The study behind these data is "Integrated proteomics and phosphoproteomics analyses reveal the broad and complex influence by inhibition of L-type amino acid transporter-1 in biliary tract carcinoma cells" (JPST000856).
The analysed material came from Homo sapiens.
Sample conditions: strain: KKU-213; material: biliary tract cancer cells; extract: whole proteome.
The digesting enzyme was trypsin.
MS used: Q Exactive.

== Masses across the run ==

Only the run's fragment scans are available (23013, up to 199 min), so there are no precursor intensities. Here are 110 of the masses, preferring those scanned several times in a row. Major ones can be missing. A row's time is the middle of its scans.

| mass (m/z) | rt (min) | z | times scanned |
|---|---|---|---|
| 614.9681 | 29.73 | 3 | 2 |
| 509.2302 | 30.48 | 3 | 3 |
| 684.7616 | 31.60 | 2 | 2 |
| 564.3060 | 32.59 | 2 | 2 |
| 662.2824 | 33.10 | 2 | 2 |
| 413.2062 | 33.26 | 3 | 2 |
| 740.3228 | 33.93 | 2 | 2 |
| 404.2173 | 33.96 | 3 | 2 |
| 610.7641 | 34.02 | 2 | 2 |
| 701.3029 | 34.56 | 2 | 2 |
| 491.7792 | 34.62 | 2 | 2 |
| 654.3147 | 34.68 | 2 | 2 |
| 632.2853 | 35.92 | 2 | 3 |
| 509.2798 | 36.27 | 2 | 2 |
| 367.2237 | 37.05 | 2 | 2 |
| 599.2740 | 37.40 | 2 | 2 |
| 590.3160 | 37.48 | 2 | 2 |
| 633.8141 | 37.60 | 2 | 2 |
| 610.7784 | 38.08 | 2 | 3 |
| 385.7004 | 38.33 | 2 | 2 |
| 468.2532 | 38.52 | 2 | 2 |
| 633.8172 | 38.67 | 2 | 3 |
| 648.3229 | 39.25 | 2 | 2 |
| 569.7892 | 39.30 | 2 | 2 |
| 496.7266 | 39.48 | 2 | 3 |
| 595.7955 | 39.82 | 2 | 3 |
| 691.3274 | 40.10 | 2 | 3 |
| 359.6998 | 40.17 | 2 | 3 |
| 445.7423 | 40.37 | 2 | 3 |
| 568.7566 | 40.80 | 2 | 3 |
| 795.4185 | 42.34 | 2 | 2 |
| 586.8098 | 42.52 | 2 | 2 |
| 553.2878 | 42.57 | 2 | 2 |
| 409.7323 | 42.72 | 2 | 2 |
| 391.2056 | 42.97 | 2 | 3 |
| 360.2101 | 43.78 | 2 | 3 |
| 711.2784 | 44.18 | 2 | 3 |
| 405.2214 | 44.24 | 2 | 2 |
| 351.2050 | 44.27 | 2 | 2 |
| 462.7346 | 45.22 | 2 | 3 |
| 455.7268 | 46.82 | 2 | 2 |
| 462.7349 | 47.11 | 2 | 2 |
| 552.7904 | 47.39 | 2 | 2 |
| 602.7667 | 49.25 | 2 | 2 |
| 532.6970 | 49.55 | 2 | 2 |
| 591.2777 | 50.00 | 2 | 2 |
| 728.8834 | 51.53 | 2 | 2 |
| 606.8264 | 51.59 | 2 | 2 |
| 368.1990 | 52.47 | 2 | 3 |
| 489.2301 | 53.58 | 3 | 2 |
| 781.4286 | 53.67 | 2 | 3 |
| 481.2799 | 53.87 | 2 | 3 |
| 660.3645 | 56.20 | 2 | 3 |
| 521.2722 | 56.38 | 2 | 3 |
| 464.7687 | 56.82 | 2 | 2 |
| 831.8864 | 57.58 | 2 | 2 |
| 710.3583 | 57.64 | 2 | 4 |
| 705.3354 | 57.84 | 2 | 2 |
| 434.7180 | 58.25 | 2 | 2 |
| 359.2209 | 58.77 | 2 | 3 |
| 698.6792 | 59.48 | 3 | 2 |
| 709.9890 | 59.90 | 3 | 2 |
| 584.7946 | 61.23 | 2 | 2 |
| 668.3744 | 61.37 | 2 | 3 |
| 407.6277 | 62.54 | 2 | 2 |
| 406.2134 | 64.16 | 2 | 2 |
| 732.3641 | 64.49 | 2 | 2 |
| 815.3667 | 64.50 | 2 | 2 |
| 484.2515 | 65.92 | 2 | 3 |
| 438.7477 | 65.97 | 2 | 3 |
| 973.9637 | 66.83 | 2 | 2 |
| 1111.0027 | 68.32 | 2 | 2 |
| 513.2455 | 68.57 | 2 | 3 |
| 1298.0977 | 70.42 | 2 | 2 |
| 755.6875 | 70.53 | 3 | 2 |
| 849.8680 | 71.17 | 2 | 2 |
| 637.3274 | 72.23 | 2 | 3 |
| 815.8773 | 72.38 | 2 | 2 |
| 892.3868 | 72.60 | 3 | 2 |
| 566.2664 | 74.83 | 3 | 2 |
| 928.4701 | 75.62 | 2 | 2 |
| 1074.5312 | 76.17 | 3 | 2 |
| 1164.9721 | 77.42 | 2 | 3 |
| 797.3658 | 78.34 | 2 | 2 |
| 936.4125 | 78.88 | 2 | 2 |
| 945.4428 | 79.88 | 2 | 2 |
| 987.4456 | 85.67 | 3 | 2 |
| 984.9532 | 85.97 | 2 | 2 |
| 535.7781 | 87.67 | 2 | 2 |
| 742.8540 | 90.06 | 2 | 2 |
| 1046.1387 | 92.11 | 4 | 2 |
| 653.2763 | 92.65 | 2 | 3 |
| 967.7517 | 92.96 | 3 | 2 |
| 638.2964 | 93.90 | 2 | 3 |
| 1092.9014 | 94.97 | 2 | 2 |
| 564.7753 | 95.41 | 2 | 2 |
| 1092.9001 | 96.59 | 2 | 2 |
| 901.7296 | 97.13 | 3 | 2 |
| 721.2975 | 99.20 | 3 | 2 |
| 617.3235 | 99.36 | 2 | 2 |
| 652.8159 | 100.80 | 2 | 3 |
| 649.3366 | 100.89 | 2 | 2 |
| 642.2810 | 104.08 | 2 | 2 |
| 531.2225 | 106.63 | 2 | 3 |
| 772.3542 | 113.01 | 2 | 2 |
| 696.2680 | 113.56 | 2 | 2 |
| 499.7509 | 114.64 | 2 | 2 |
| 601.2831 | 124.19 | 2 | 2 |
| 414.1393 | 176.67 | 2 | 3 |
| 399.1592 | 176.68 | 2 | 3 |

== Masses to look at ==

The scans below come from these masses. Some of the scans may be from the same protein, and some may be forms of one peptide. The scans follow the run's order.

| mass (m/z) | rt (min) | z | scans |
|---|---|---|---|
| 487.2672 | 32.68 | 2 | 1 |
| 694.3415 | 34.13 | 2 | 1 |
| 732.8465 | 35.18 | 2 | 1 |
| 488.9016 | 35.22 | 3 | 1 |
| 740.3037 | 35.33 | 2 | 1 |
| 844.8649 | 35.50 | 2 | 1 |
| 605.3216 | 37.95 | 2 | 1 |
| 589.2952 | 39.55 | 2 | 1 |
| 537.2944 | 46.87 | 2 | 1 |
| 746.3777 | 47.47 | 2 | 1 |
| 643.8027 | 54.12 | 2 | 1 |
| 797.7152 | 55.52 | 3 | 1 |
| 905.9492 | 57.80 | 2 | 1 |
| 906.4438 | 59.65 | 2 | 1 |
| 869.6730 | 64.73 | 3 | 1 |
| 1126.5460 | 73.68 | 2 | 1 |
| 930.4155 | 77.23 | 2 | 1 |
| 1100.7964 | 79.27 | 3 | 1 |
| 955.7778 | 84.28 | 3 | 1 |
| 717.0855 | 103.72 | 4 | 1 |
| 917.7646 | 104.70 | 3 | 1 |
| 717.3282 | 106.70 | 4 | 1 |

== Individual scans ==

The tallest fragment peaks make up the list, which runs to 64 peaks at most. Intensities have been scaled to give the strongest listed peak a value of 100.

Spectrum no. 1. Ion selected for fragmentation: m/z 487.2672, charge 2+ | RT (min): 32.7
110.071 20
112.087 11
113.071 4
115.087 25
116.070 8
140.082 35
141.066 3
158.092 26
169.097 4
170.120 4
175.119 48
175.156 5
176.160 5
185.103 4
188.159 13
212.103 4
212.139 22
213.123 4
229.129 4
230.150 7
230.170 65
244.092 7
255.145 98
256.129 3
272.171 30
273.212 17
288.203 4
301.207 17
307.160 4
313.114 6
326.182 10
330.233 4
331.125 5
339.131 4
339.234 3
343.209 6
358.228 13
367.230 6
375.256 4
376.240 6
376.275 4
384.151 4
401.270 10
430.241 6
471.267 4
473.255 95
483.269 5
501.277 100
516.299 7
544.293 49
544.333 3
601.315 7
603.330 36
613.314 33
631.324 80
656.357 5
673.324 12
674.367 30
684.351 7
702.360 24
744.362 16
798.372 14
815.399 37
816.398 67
Peak identities: 175.119 [y(1)], 272.171 [y(2)], 343.209 [y(3)], 430.241 [y(4)], 501.277 [y(5)], 673.324 [y(7)], 301.207 [b(1)], 358.228 [b(2)], 473.255 [b(3)], 544.293 [b(4)], 631.324 [b(5)], 702.360 [b(6)], 158.092 [y(1)-NH3], 255.145 [y(2)-NH3], 326.182 [y(3)-NH3], 483.269 [y(5)-H2O], 613.314 [b(5)-H2O], 684.351 [b(6)-H2O], 273.212 [a(1)], 330.233 [a(2)], 516.299 [a(4)], 603.330 [a(5)], 674.367 [a(6)], 169.097 [internal AP], 244.092 [internal GDA], 256.129 [internal SAP], 331.125 [internal GDAS], 112.087 [R-NH3 immonium], 230.170 [cleaved tag]
Ranking:
1) [+229.1629]-AGDASAPR: 0.99

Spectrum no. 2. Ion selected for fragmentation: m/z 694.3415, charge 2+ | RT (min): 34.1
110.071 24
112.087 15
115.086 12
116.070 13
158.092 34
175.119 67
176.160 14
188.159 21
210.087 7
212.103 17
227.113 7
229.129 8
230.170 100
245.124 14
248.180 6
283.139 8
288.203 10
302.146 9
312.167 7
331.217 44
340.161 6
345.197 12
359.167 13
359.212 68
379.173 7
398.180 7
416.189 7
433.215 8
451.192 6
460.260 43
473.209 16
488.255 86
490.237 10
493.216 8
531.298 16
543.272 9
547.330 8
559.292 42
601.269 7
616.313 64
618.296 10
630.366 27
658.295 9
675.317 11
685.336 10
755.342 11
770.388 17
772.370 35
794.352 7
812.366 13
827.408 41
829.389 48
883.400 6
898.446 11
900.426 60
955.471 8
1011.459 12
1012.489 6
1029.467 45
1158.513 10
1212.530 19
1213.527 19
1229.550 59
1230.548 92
Peak identities: 175.119 [y(1)], 433.215 [y(5)], 490.237 [y(6)], 618.296 [y(8)], 675.317 [y(9)], 772.370 [y(10)], 829.389 [y(11)], 900.426 [y(12)], 1029.467 [y(13)], 359.212 [b(1)], 488.255 [b(2)], 559.292 [b(3)], 616.313 [b(4)], 770.388 [b(6)], 827.408 [b(7)], 898.446 [b(8)], 955.471 [b(9)], 1012.489 [b(10)], 158.092 [y(1)-NH3], 245.124 [y(2)-NH3], 302.146 [y(3)-NH3], 359.167 [y(4)-NH3], 416.189 [y(5)-NH3], 473.209 [y(6)-NH3], 601.269 [y(8)-NH3], 658.295 [y(9)-NH3], 755.342 [y(10)-NH3], 812.366 [y(11)-NH3], 883.400 [y(12)-NH3], 1011.459 [y(13)-H2O], 331.217 [a(1)], 460.260 [a(2)], 531.298 [a(3)], 685.336 [prec-H2O 2+], 212.103 [internal GPG], 283.139 [internal AGPG], 340.161 [internal PGGAG], 112.087 [R-NH3 immonium], 230.170 [cleaved tag]
Ranking:
1) [+229.1629]-EEAGPGGAGGGGSR: 0.99

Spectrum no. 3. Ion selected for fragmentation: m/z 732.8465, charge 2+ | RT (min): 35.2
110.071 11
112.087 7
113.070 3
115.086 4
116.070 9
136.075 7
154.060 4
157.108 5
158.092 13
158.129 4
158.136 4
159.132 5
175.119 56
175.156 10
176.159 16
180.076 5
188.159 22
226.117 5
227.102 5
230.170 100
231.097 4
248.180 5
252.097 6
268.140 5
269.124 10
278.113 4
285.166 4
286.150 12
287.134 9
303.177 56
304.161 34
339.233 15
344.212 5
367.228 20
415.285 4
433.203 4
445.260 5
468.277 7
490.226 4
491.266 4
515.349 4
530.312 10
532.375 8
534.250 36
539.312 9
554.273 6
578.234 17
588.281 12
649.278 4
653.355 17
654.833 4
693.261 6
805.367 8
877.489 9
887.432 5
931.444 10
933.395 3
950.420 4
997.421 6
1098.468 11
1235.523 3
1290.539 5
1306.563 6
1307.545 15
Peak identities: 175.119 [y(1)], 304.161 [y(2)], 433.203 [y(3)], 534.250 [y(4)], 649.278 [y(5)], 997.421 [y(8)], 1098.468 [y(9)], 367.228 [b(1)], 468.277 [b(2)], 539.312 [b(3)], 653.355 [b(4)], 931.444 [b(6)], 157.108 [y(1)-H2O], 158.092 [y(1)-NH3], 286.150 [y(2)-H2O], 287.134 [y(2)-NH3], 339.233 [a(1)], 110.071 [H immonium], 112.087 [R-NH3 immonium], 136.075 [Y immonium], 230.170 [cleaved tag]
Ranking:
1) [+229.1629]-HTANYDTEER: 0.99

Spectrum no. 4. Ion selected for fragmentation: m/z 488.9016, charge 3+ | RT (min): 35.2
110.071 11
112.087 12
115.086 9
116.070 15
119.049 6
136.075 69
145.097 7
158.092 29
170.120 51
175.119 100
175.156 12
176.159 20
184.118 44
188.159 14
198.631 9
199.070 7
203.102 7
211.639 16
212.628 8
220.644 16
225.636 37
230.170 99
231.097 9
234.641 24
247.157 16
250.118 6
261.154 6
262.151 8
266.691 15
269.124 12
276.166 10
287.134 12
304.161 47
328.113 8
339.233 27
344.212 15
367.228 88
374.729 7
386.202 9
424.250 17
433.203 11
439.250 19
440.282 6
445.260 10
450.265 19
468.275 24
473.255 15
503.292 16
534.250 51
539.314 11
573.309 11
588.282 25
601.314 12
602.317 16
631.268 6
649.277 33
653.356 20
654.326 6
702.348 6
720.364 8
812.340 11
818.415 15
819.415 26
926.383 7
The same neutral mass as scan 3, at another charge and at about the same time. Recurring here: that scan's b(2), b(3), b(4), y(1), y(2), y(3), y(4) and y(5).
Peak identities: 175.119 [y(1)], 304.161 [y(2)], 433.203 [y(3)], 534.250 [y(4)], 649.277 [y(5)], 812.340 [y(6)], 926.383 [y(7)], 367.228 [b(1)], 184.118 [b(1) 2+], 468.275 [b(2)], 234.641 [b(2) 2+], 539.314 [b(3)], 653.356 [b(4)], 158.092 [y(1)-NH3], 287.134 [y(2)-NH3], 631.268 [y(5)-H2O], 450.265 [b(2)-H2O], 225.636 [b(2)-H2O 2+], 261.154 [b(3)-H2O 2+], 339.233 [a(1)], 440.282 [a(2)], 203.102 [internal TE-CO], 231.097 [internal TE], 110.071 [H immonium], 112.087 [R-NH3 immonium], 136.075 [Y immonium], 230.170 [cleaved tag]
Ranking:
1) [+229.1629]-HTANYDTEER: 0.99

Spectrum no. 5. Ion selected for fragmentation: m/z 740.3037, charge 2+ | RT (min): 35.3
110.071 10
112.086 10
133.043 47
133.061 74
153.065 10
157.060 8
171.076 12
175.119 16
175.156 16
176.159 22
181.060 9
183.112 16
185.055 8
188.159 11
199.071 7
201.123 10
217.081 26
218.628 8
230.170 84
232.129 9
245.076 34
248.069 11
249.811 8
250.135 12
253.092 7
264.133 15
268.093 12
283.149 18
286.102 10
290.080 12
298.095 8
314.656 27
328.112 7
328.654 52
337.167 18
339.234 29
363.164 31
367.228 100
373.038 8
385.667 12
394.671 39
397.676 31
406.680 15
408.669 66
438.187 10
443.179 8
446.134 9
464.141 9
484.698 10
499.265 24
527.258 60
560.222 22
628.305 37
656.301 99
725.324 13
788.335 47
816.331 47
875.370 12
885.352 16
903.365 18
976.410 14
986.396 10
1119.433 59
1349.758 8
Peak identities: 133.061 [y(1)], 232.129 [y(2)], 367.228 [b(1)], 527.258 [b(2)], 656.301 [b(3)], 816.331 [b(4)], 903.365 [b(5)], 1119.433 [b(7)], 560.222 [b(7) 2+], 885.352 [b(5)-H2O], 443.179 [b(5)-H2O 2+], 986.396 [b(6)-H2O], 339.234 [a(1)], 499.265 [a(2)], 628.305 [a(3)], 788.335 [a(4)], 875.370 [a(5)], 199.071 [internal TD-H2O], 217.081 [internal TD], 245.076 [internal DE], 248.069 [internal C[+57.0215]S], 290.080 [internal C[+57.0215]E], 464.141 [internal C[+57.0215]STD], 110.071 [H immonium], 133.043 [C(cam) immonium], 230.170 [cleaved tag]
Ranking:
1) [+229.1629]-HC[+57.0215]EC[+57.0215]STDEVN: 0.99

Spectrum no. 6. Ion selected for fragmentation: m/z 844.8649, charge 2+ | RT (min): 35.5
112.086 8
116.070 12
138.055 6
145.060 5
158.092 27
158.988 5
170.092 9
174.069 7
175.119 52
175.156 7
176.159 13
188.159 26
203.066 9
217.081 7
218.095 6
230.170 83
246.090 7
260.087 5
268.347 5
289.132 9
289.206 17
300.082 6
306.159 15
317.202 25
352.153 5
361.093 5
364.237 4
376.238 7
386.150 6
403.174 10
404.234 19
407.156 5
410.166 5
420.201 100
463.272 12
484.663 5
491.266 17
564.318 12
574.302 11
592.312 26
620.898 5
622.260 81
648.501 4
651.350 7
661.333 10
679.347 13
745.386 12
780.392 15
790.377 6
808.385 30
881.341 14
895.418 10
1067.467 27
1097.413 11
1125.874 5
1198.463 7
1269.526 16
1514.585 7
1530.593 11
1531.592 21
Peak identities: 175.119 [y(1)], 306.159 [y(2)], 420.201 [y(3)], 622.260 [y(5)], 881.341 [y(8)], 1097.413 [y(10)], 1198.463 [y(11)], 317.202 [b(1)], 404.234 [b(2)], 491.266 [b(3)], 592.312 [b(4)], 679.347 [b(5)], 808.385 [b(6)], 895.418 [b(7)], 1067.467 [b(9)], 1269.526 [b(11)], 158.092 [y(1)-NH3], 289.132 [y(2)-NH3], 403.174 [y(3)-NH3], 574.302 [b(4)-H2O], 661.333 [b(5)-H2O], 790.377 [b(6)-H2O], 289.206 [a(1)], 376.238 [a(2)], 463.272 [a(3)], 564.318 [a(4)], 651.350 [a(5)], 780.392 [a(6)], 145.060 [internal SG], 203.066 [internal DS], 217.081 [internal SE], 218.095 [internal NM-CO], 246.090 [internal NM], 260.087 [internal SGD], 112.086 [R-NH3 immonium], 230.170 [cleaved tag]
Ranking:
1) [+229.1629]-SSSTSESGDSDNMR: 0.99

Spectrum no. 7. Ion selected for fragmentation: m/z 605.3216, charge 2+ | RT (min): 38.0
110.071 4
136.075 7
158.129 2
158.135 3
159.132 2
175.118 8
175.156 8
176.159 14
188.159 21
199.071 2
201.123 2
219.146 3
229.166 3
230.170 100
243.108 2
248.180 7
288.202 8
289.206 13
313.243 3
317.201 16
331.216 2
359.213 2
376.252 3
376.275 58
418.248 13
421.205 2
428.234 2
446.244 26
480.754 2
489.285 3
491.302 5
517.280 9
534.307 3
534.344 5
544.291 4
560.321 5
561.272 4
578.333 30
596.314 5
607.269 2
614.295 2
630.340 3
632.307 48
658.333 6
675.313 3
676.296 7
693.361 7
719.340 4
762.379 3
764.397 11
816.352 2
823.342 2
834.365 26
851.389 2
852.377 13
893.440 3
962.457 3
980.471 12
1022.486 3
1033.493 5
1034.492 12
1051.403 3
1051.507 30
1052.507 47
Peak identities: 376.275 [y(1)], 491.302 [y(2)], 578.333 [y(3)], 693.361 [y(4)], 764.397 [y(5)], 893.440 [y(6)], 317.201 [b(1)], 446.244 [b(2)], 517.280 [b(3)], 632.307 [b(4)], 719.340 [b(5)], 834.365 [b(6)], 560.321 [y(3)-H2O], 428.234 [b(2)-H2O], 614.295 [b(4)-H2O], 816.352 [b(6)-H2O], 289.206 [a(1)], 418.248 [a(2)], 489.285 [a(3)], 596.314 [prec-H2O 2+], 230.170 [cleaved tag]
Ranking:
1) [+229.1629]-SEADSDK[+229.1629]: 0.99

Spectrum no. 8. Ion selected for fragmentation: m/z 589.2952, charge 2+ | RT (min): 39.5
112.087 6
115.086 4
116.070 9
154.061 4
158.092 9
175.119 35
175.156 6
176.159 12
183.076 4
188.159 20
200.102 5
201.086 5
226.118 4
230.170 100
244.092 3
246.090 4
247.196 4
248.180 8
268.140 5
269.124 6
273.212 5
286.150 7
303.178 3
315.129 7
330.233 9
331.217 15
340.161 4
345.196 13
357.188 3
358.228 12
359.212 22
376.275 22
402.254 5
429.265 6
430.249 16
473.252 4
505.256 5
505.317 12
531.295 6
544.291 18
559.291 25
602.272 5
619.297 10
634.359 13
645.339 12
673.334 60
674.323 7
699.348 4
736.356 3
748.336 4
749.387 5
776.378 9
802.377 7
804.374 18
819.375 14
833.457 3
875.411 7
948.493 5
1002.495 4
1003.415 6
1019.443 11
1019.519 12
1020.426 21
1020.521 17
Peak identities: 175.119 [y(1)], 303.178 [y(2)], 505.256 [y(4)], 619.297 [y(5)], 748.336 [y(6)], 819.375 [y(7)], 359.212 [b(1)], 430.249 [b(2)], 559.291 [b(3)], 673.334 [b(4)], 804.374 [b(5)], 875.411 [b(6)], 158.092 [y(1)-NH3], 286.150 [y(2)-NH3], 357.188 [y(3)-NH3], 602.272 [y(5)-NH3], 331.217 [a(1)], 402.254 [a(2)], 531.295 [a(3)], 645.339 [a(4)], 776.378 [a(5)], 315.129 [internal AEN], 112.087 [R-NH3 immonium], 230.170 [cleaved tag]
Ranking:
1) [+229.1629]-EAENMAQR: 0.99

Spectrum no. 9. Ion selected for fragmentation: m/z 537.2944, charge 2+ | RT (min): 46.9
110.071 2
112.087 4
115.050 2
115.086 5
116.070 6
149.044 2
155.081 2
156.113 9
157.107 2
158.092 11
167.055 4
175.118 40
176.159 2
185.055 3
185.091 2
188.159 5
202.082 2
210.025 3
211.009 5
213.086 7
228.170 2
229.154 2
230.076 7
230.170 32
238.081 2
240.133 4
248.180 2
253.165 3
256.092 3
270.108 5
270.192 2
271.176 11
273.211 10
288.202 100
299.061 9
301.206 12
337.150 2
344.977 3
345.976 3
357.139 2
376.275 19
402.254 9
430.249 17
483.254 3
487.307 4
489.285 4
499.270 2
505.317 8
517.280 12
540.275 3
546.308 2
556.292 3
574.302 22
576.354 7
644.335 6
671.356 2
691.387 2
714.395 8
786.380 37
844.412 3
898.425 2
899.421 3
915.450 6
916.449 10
Peak identities: 175.118 [y(1)], 288.202 [y(2)], 644.335 [y(6)], 301.206 [b(1)], 430.249 [b(2)], 517.280 [b(3)], 574.302 [b(4)], 671.356 [b(5)], 786.380 [b(6)], 157.107 [y(1)-H2O], 158.092 [y(1)-NH3], 270.192 [y(2)-H2O], 271.176 [y(2)-NH3], 483.254 [y(4)-NH3], 540.275 [y(5)-NH3], 499.270 [b(3)-H2O], 556.292 [b(4)-H2O], 273.211 [a(1)], 402.254 [a(2)], 489.285 [a(3)], 546.308 [a(4)], 155.081 [internal GP], 185.091 [internal PD-CO], 213.086 [internal PD], 270.108 [internal GPD], 357.139 [internal SGPD], 112.087 [R-NH3 immonium], 230.170 [cleaved tag]
Ranking:
1) [+229.1629]-AESGPDLR: 0.99

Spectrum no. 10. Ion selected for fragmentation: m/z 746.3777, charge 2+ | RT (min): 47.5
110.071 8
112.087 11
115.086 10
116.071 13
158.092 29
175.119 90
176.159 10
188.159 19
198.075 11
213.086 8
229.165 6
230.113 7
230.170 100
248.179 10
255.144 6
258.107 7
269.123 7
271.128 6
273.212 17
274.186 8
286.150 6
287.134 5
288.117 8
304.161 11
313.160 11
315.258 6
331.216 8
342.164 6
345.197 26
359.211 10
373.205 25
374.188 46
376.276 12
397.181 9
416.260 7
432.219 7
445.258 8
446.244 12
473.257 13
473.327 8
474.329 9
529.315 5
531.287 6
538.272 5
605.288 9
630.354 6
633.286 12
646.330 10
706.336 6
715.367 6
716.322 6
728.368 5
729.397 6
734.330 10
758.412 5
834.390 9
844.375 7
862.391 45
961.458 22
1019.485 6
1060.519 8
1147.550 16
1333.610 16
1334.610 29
Peak identities: 175.119 [y(1)], 304.161 [y(2)], 432.219 [y(3)], 531.287 [y(4)], 630.354 [y(5)], 758.412 [y(6)], 1019.485 [y(8)], 1147.550 [y(9)], 345.197 [b(1)], 473.257 [b(2)], 633.286 [b(3)], 734.330 [b(4)], 862.391 [b(5)], 961.458 [b(6)], 1060.519 [b(7)], 158.092 [y(1)-NH3], 286.150 [y(2)-H2O], 287.134 [y(2)-NH3], 716.322 [b(4)-H2O], 844.375 [b(5)-H2O], 445.258 [a(2)], 605.288 [a(3)], 706.336 [a(4)], 834.390 [a(5)], 112.087 [R-NH3 immonium], 230.170 [cleaved tag]
Ranking:
1) [+229.1629]-N[+0.9840]QC[+57.0215]TQVVQER: 0.99

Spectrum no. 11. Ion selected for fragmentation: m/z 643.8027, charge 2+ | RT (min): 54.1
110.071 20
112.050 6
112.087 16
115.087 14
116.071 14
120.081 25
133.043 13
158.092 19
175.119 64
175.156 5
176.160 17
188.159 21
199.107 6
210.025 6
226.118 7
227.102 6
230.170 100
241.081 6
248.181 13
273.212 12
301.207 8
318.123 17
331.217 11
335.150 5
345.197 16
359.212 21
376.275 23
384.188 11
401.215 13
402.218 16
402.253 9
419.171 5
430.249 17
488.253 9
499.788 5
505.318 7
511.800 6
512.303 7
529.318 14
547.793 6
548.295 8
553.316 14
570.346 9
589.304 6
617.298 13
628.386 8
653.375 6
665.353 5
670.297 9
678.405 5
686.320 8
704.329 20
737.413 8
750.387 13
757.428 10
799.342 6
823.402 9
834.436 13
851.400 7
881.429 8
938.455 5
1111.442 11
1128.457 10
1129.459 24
Peak identities: 175.119 [y(1)], 335.150 [y(2)], 670.297 [y(5)], 799.342 [y(6)], 359.212 [b(1)], 488.253 [b(2)], 617.298 [b(3)], 704.329 [b(4)], 851.400 [b(5)], 158.092 [y(1)-NH3], 318.123 [y(2)-NH3], 419.171 [y(3)-NH3], 686.320 [b(4)-H2O], 331.217 [a(1)], 589.304 [a(3)], 823.402 [a(5)], 112.087 [R-NH3 immonium], 120.081 [F immonium], 133.043 [C(cam) immonium], 230.170 [cleaved tag]
Ranking:
1) [+229.1629]-EEESFTC[+57.0215]R: 0.90

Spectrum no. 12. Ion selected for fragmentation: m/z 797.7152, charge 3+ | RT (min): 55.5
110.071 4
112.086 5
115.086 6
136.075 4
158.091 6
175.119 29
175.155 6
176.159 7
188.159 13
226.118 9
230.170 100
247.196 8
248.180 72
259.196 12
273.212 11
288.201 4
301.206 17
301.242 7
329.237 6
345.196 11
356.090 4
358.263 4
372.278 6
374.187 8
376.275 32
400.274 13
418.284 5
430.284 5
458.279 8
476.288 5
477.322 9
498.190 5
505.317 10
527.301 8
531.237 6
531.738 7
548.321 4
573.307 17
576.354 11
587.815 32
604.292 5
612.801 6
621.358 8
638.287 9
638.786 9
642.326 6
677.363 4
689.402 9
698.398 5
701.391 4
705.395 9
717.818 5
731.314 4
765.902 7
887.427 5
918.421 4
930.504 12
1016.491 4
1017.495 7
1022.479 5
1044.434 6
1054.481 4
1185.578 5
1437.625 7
Peak identities: 376.275 [y(1)], 505.317 [y(2)], 576.354 [y(3)], 705.395 [y(4)], 930.504 [y(6)], 345.196 [b(1)], 531.237 [b(7) 2+], 638.287 [b(9) 2+], 731.314 [b(11) 2+], 358.263 [y(1)-H2O], 1044.434 [b(7)-NH3], 112.086 [R-NH3 immonium], 230.170 [cleaved tag], 531.738 [b(7) 2+ isotope], 638.786 [b(9) 2+ isotope]
Ranking:
1) [+229.1629]-DNSERDDVDGEPQEAEK[+229.1629]: 0.99

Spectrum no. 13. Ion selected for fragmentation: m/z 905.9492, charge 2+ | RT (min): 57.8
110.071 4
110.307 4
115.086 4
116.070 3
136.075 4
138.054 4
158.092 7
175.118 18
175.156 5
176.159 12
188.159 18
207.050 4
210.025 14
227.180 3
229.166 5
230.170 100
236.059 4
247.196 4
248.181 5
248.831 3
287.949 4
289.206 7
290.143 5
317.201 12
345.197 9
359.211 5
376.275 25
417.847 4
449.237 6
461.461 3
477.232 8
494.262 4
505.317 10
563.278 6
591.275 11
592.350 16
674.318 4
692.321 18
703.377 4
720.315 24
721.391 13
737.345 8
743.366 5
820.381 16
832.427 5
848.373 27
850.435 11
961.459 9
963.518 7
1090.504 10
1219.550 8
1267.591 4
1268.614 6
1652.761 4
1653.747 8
Peak identities: 376.275 [y(1)], 505.317 [y(2)], 592.350 [y(3)], 721.391 [y(4)], 850.435 [y(5)], 963.518 [y(6)], 317.201 [b(1)], 477.232 [b(2)], 591.275 [b(3)], 720.315 [b(4)], 848.373 [b(5)], 961.459 [b(6)], 1090.504 [b(7)], 1219.550 [b(8)], 703.377 [y(4)-H2O], 832.427 [y(5)-H2O], 289.206 [a(1)], 449.237 [a(2)], 563.278 [a(3)], 692.321 [a(4)], 820.381 [a(5)], 230.170 [cleaved tag]
Ranking:
1) [+229.1629]-SC[+57.0215]NEQIEESEK[+229.1629]: 0.99

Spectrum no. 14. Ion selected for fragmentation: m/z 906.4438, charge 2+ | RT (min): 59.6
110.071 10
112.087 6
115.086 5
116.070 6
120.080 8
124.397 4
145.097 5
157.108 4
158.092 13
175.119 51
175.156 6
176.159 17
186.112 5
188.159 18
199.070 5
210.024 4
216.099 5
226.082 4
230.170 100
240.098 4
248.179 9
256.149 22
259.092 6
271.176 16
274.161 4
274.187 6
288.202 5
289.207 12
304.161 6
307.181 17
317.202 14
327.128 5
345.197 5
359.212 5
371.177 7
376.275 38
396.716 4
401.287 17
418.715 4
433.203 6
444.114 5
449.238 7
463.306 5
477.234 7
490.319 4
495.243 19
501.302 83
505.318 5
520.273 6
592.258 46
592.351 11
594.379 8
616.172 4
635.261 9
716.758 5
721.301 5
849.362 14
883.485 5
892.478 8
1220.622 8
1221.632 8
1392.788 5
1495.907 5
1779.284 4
Against scan 13, this peptide measures about 0.99 Da heavier. Recurring here: scan 13's b(1), b(2), y(1), y(2) and y(3). Shifted by that mass: scan 13's b(3) to 592.258, b(4) to 721.301, b(5) to 849.362.
Peak identities: 376.275 [y(1)], 505.318 [y(2)], 592.351 [y(3)], 1220.622 [y(8)], 317.202 [b(1)], 477.234 [b(2)], 592.258 [b(3)], 721.301 [b(4)], 849.362 [b(5)], 289.207 [a(1)], 449.238 [a(2)], 230.170 [cleaved tag], 1221.632 [y(8) isotope]
Ranking:
1) [+229.1629]-SC[+57.0215]N[+0.9840]EQIEESEK[+229.1629]: 0.99

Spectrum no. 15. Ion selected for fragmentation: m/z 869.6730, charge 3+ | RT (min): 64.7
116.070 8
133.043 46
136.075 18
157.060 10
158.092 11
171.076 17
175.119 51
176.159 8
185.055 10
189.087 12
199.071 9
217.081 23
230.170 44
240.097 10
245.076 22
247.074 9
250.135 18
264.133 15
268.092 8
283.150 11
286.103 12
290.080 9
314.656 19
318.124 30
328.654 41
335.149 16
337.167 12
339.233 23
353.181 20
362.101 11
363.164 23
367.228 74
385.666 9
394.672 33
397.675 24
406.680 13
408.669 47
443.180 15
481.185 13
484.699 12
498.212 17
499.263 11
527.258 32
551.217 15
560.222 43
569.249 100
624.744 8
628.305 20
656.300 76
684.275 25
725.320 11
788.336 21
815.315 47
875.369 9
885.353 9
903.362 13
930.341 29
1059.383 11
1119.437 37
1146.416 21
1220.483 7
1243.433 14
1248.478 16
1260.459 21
Compared with scan 5, this peptide measures about 1127.40 Da heavier. The peaks in common include that scan's b(1), b(2), b(3), b(5), b(7) and b(7) 2+. Shifted by that mass: scan 5's y(1) to 1260.459 (y(10) here).
Peak identities: 175.119 [y(1)], 335.149 [y(2)], 498.212 [y(3)], 569.249 [y(4)], 684.275 [y(5)], 815.315 [y(6)], 930.341 [y(7)], 1059.383 [y(8)], 1146.416 [y(9)], 1260.459 [y(10)], 367.228 [b(1)], 527.258 [b(2)], 264.133 [b(2) 2+], 656.300 [b(3)], 328.654 [b(3) 2+], 408.669 [b(4) 2+], 903.362 [b(5)], 1119.437 [b(7)], 560.222 [b(7) 2+], 1248.478 [b(8)], 624.744 [b(8) 2+], 158.092 [y(1)-NH3], 318.124 [y(2)-NH3], 481.185 [y(3)-NH3], 1243.433 [y(10)-NH3], 885.353 [b(5)-H2O], 443.180 [b(5)-H2O 2+], 551.217 [b(7)-H2O 2+], 339.233 [a(1)], 499.263 [a(2)], 628.305 [a(3)], 875.369 [a(5)], 1220.483 [a(8)], 171.076 [internal ST-H2O], 189.087 [internal ST], 199.071 [internal TD-H2O], 217.081 [internal TD], 245.076 [internal DE], 247.074 [internal DM], 290.080 [internal C[+57.0215]E], 362.101 [internal DMD], 133.043 [C(cam) immonium], 136.075 [Y immonium], 230.170 [cleaved tag]
Ranking:
1) [+229.1629]-HC[+57.0215]EC[+57.0215]STDEVNSEDMDAYC[+57.0215]R: 0.99

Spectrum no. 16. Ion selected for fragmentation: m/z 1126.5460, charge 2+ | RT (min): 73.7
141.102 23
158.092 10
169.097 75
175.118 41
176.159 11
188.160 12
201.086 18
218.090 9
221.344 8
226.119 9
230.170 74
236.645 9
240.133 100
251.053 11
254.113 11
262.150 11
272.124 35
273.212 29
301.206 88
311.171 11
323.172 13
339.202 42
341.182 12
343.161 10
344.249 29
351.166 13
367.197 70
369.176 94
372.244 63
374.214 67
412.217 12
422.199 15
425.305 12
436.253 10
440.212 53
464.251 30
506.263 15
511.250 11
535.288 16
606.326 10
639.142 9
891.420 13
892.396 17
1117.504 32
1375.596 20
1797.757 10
Peak identities: 175.118 [y(1)], 374.214 [y(4)], 891.420 [y(9)], 1117.504 [y(11)], 1375.596 [y(13)], 892.396 [y(17) 2+], 301.206 [b(1)], 372.244 [b(2)], 158.092 [y(1)-NH3], 273.212 [a(1)], 344.249 [a(2)], 230.170 [cleaved tag]
Ranking:
1) [+229.1629]-AAPPPVDEEPESSEVDAAGR: 0.90

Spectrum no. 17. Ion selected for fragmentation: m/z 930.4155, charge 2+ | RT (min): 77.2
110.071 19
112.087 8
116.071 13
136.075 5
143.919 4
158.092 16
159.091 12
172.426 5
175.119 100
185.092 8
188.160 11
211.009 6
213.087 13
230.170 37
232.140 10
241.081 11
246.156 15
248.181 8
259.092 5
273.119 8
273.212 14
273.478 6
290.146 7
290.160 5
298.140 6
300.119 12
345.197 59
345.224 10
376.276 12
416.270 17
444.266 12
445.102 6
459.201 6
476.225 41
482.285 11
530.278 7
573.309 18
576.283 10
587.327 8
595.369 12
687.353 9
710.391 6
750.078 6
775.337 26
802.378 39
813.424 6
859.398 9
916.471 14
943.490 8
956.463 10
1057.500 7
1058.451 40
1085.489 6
Peak identities: 175.119 [y(1)], 290.146 [y(2)], 476.225 [y(3)], 775.337 [y(6)], 1058.451 [y(9)], 345.197 [b(1)], 444.266 [b(2)], 573.309 [b(3)], 687.353 [b(4)], 802.378 [b(5)], 859.398 [b(6)], 1085.489 [b(8)], 158.092 [y(1)-NH3], 273.119 [y(2)-NH3], 459.201 [y(3)-NH3], 416.270 [a(2)], 1057.500 [a(8)], 185.092 [internal PS], 300.119 [internal PSD], 112.087 [R-NH3 immonium], 159.091 [W immonium], 230.170 [cleaved tag]
Ranking:
1) [+229.1629]-DVENDGPEPSDWDR: 0.99

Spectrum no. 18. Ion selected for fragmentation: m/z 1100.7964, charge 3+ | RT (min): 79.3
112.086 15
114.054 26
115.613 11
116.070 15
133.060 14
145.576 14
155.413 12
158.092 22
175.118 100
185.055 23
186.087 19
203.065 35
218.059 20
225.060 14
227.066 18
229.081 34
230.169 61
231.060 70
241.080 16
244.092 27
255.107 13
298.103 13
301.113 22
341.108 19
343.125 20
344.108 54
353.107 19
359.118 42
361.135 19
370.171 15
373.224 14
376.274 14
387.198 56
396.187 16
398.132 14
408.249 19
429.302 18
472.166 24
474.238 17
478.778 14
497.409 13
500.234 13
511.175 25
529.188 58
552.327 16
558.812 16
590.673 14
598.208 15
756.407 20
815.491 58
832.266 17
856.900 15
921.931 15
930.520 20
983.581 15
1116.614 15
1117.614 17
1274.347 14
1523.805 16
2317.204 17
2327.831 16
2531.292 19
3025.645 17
Peak identities: 175.118 [y(1)], 145.576 [y(2) 2+], 387.198 [y(3)], 815.491 [y(5)], 408.249 [y(5) 2+], 930.520 [y(6)], 1116.614 [y(8)], 558.812 [y(8) 2+], 114.054 [b(1)], 229.081 [b(2)], 344.108 [b(3)], 472.166 [b(4)], 529.188 [b(5)], 158.092 [y(1)-NH3], 370.171 [y(3)-NH3], 511.175 [b(5)-H2O], 301.113 [internal DQG], 359.118 [internal DDQ], 500.234 [internal IEEQ], 112.086 [R-NH3 immonium], 230.169 [cleaved tag], 1117.614 [y(8) isotope]
Ranking:
1) [+42.0106]-ADDQGC[+57.0215]IEEQGVEDS[+79.9663]ANEDSVDAK[+229.1629]PDR: 0.90

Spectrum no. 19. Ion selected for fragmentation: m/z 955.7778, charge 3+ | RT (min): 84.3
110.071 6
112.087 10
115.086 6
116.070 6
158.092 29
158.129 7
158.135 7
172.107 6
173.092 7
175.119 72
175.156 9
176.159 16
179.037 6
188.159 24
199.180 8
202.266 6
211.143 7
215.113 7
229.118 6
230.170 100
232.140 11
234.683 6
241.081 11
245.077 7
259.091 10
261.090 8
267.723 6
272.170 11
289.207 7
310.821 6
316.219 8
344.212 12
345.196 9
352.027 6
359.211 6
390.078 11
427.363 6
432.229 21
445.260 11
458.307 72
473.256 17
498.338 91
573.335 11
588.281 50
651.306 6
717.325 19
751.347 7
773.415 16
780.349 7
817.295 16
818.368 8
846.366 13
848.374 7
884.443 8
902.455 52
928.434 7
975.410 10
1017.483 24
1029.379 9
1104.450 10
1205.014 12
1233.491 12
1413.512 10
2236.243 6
Peak identities: 175.119 [y(1)], 232.140 [y(2)], 458.307 [y(4)], 573.335 [y(5)], 773.415 [y(7)], 902.455 [y(8)], 1017.483 [y(9)], 344.212 [b(1)], 473.256 [b(2)], 588.281 [b(3)], 717.325 [b(4)], 846.366 [b(5)], 975.410 [b(6)], 1104.450 [b(7)], 1233.491 [b(8)], 158.092 [y(1)-NH3], 215.113 [y(2)-NH3], 884.443 [y(8)-H2O], 316.219 [a(1)], 445.260 [a(2)], 818.368 [a(5)], 229.118 [internal DL], 241.081 [internal EE-H2O], 245.077 [internal ED], 259.091 [internal EE], 112.087 [R-NH3 immonium], 230.170 [cleaved tag]
Ranking:
1) [+229.1629]-NEDEEEEEEEK[+229.1629]DEAEDLLGR: 0.99

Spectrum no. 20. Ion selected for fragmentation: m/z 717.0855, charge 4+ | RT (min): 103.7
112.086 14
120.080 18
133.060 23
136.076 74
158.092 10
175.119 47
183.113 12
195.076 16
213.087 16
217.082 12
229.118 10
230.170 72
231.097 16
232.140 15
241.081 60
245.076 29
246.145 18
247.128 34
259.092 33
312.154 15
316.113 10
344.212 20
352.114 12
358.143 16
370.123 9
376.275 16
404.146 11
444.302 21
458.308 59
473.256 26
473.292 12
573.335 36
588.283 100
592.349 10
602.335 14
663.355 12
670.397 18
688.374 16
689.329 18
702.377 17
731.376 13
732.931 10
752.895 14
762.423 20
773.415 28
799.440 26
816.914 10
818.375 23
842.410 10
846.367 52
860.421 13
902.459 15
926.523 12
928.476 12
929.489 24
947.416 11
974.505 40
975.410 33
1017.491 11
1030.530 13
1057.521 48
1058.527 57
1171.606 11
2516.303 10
Same neutral mass as scan 19, in a different charge state, but 19 min later. Recurring here: that scan's b(6), y(1), y(2), y(4), y(5), y(7), y(8) and y(9).
Peak identities: 175.119 [y(1)], 232.140 [y(2)], 458.308 [y(4)], 573.335 [y(5)], 702.377 [y(6)], 773.415 [y(7)], 902.459 [y(8)], 1017.491 [y(9)], 816.914 [y(12) 2+], 344.212 [b(1)], 473.256 [b(2)], 588.283 [b(3)], 846.367 [b(5)], 975.410 [b(6)], 158.092 [y(1)-NH3], 818.375 [a(5)], 947.416 [a(6)], 316.113 [internal DEA], 602.335 [internal EK[+229.1629]D], 731.376 [internal EEK[+229.1629]D], 112.086 [R-NH3 immonium], 230.170 [cleaved tag]
Ranking:
1) [+229.1629]-NEDEEEEEEEK[+229.1629]DEAEDLLGR: 0.99

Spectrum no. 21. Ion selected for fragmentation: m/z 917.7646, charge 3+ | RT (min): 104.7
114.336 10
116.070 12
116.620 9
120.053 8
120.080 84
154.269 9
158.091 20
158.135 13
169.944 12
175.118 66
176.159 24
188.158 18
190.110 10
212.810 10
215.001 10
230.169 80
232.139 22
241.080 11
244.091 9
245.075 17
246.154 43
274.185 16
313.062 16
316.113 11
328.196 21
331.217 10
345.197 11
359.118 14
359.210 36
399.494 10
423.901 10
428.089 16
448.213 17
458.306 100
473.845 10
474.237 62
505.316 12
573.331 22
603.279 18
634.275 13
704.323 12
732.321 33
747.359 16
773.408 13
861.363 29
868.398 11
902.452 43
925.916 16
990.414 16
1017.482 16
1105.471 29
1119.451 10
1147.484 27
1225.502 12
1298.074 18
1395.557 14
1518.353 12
Relative to scan 19, the neutral mass is about 114.04 Da lighter. Recurring here: that scan's y(1), y(2), y(4), y(5), y(7), y(8) and y(9). Shifted by that mass: scan 19's b(2) to 359.210 (b(1) here), b(3) to 474.237 (b(2) here), b(4) to 603.279 (b(3) here), b(5) to 732.321 (b(4) here), b(6) to 861.363 (b(5) here).
Peak identities: 175.118 [y(1)], 232.139 [y(2)], 458.306 [y(4)], 573.331 [y(5)], 773.408 [y(7)], 902.452 [y(8)], 1017.482 [y(9)], 359.210 [b(1)], 474.237 [b(2)], 603.279 [b(3)], 732.321 [b(4)], 861.363 [b(5)], 990.414 [b(6)], 1119.451 [b(7)], 1147.484 [b(15) 2+], 158.091 [y(1)-NH3], 328.196 [y(3)-NH3], 331.217 [a(1)], 704.323 [a(4)], 245.075 [internal DE], 316.113 [internal DEA], 230.169 [cleaved tag]
Ranking:
1) [+229.1629]-EDEEEEEEEK[+229.1629]DEAEDLLGR: 0.99

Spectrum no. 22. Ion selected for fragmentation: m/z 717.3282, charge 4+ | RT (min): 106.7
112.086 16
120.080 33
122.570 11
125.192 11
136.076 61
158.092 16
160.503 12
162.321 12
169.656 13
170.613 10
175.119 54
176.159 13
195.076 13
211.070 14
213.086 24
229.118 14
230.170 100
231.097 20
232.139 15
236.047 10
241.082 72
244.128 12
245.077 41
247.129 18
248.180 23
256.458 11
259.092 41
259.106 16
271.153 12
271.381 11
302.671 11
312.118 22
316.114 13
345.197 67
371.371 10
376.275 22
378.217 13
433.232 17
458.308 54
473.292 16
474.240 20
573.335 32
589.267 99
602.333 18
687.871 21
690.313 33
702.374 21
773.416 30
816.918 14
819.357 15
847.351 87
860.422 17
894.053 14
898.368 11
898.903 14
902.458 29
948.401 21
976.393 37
Relative to scan 20, the neutral mass is about 0.97 Da heavier. Recurring here: that scan's y(1), y(2), y(4), y(5), y(6), y(7), y(8) and y(12) 2+. Moved by the same mass: that scan's b(3) to 589.267, b(5) to 847.351, b(6) to 976.393.
Peak identities: 175.119 [y(1)], 232.139 [y(2)], 458.308 [y(4)], 573.335 [y(5)], 702.374 [y(6)], 773.416 [y(7)], 902.458 [y(8)], 687.871 [y(10) 2+], 816.918 [y(12) 2+], 345.197 [b(1)], 474.240 [b(2)], 589.267 [b(3)], 847.351 [b(5)], 976.393 [b(6)], 158.092 [y(1)-NH3], 819.357 [a(5)], 948.401 [a(6)], 316.114 [internal DEA], 602.333 [internal EK[+229.1629]D], 112.086 [R-NH3 immonium], 230.170 [cleaved tag]
Ranking:
1) [+229.1629]-N[+0.9840]EDEEEEEEEK[+229.1629]DEAEDLLGR: 0.99

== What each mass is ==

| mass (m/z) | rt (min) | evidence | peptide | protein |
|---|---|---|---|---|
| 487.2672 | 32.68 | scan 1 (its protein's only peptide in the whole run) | [+229.1629]-AGDASAPR | FAM83B (rests on one peptide) |
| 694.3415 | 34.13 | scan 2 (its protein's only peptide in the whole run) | [+229.1629]-EEAGPGGAGGGGSR | SFSWAP (rests on one peptide) |
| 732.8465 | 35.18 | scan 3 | [+229.1629]-HTANYDTEER | SCAF11 |
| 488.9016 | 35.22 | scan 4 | [+229.1629]-HTANYDTEER | SCAF11 |
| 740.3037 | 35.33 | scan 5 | [+229.1629]-HC[+57.0215]EC[+57.0215]STDEVN | ITGB1 |
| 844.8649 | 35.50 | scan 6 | [+229.1629]-SSSTSESGDSDNMR | ANKRD17 |
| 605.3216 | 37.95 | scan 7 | [+229.1629]-SEADSDK[+229.1629] | DSP |
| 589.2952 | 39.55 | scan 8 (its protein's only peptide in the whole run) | [+229.1629]-EAENMAQR | TFIP11 (rests on one peptide) |
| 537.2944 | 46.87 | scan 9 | [+229.1629]-AESGPDLR | DSP |
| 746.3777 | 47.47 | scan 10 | [+229.1629]-N[+0.9840]QC[+57.0215]TQVVQER | DSP |
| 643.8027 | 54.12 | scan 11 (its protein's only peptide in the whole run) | [+229.1629]-EEESFTC[+57.0215]R | ENGASE (rests on one peptide) |
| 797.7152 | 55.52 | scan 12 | [+229.1629]-DNSERDDVDGEPQEAEK[+229.1629] | ERCC5 |
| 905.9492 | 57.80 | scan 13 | [+229.1629]-SC[+57.0215]NEQIEESEK[+229.1629] | SCAF11 |
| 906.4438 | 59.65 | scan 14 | [+229.1629]-SC[+57.0215]N[+0.9840]EQIEESEK[+229.1629] | SCAF11 |
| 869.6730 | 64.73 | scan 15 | [+229.1629]-HC[+57.0215]EC[+57.0215]STDEVNSEDMDAYC[+57.0215]R | ITGB1 |
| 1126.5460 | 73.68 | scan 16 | [+229.1629]-AAPPPVDEEPESSEVDAAGR | SPECC1 |
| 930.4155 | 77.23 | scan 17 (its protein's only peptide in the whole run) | [+229.1629]-DVENDGPEPSDWDR | PPP2R3A (rests on one peptide) |
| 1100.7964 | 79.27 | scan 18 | [+42.0106]-ADDQGC[+57.0215]IEEQGVEDS[+79.9663]ANEDSVDAK[+229.1629]PDR | CASP7 |
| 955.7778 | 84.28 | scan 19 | [+229.1629]-NEDEEEEEEEK[+229.1629]DEAEDLLGR | SUPT16H |
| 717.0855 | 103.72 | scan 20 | [+229.1629]-NEDEEEEEEEK[+229.1629]DEAEDLLGR | SUPT16H |
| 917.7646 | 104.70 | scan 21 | [+229.1629]-EDEEEEEEEK[+229.1629]DEAEDLLGR | SUPT16H |
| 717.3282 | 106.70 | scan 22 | [+229.1629]-N[+0.9840]EDEEEEEEEK[+229.1629]DEAEDLLGR | SUPT16H |

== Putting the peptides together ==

- Scans 3, 4, 13 and 14: 2 peptides of Protein SCAF11 (SCAF11, Q99590). These scans cover residues 449-469 of its 1463 residues.
- Scans 5 and 15: 2 peptides of Integrin beta-1 (ITGB1, P05556). These scans cover residues 499-517 of its 798 residues.
- Scans 7, 9 and 10: 3 peptides of Desmoplakin (DSP, P15924). These scans cover residues 20-27, 1739-1745 and 1803-1812 of its 2871 residues.
- Scans 19, 20, 21 and 22: 2 peptides of FACT complex subunit SPT16 (SUPT16H, Q9Y5B9). These scans cover residues 434-453 of its 1047 residues.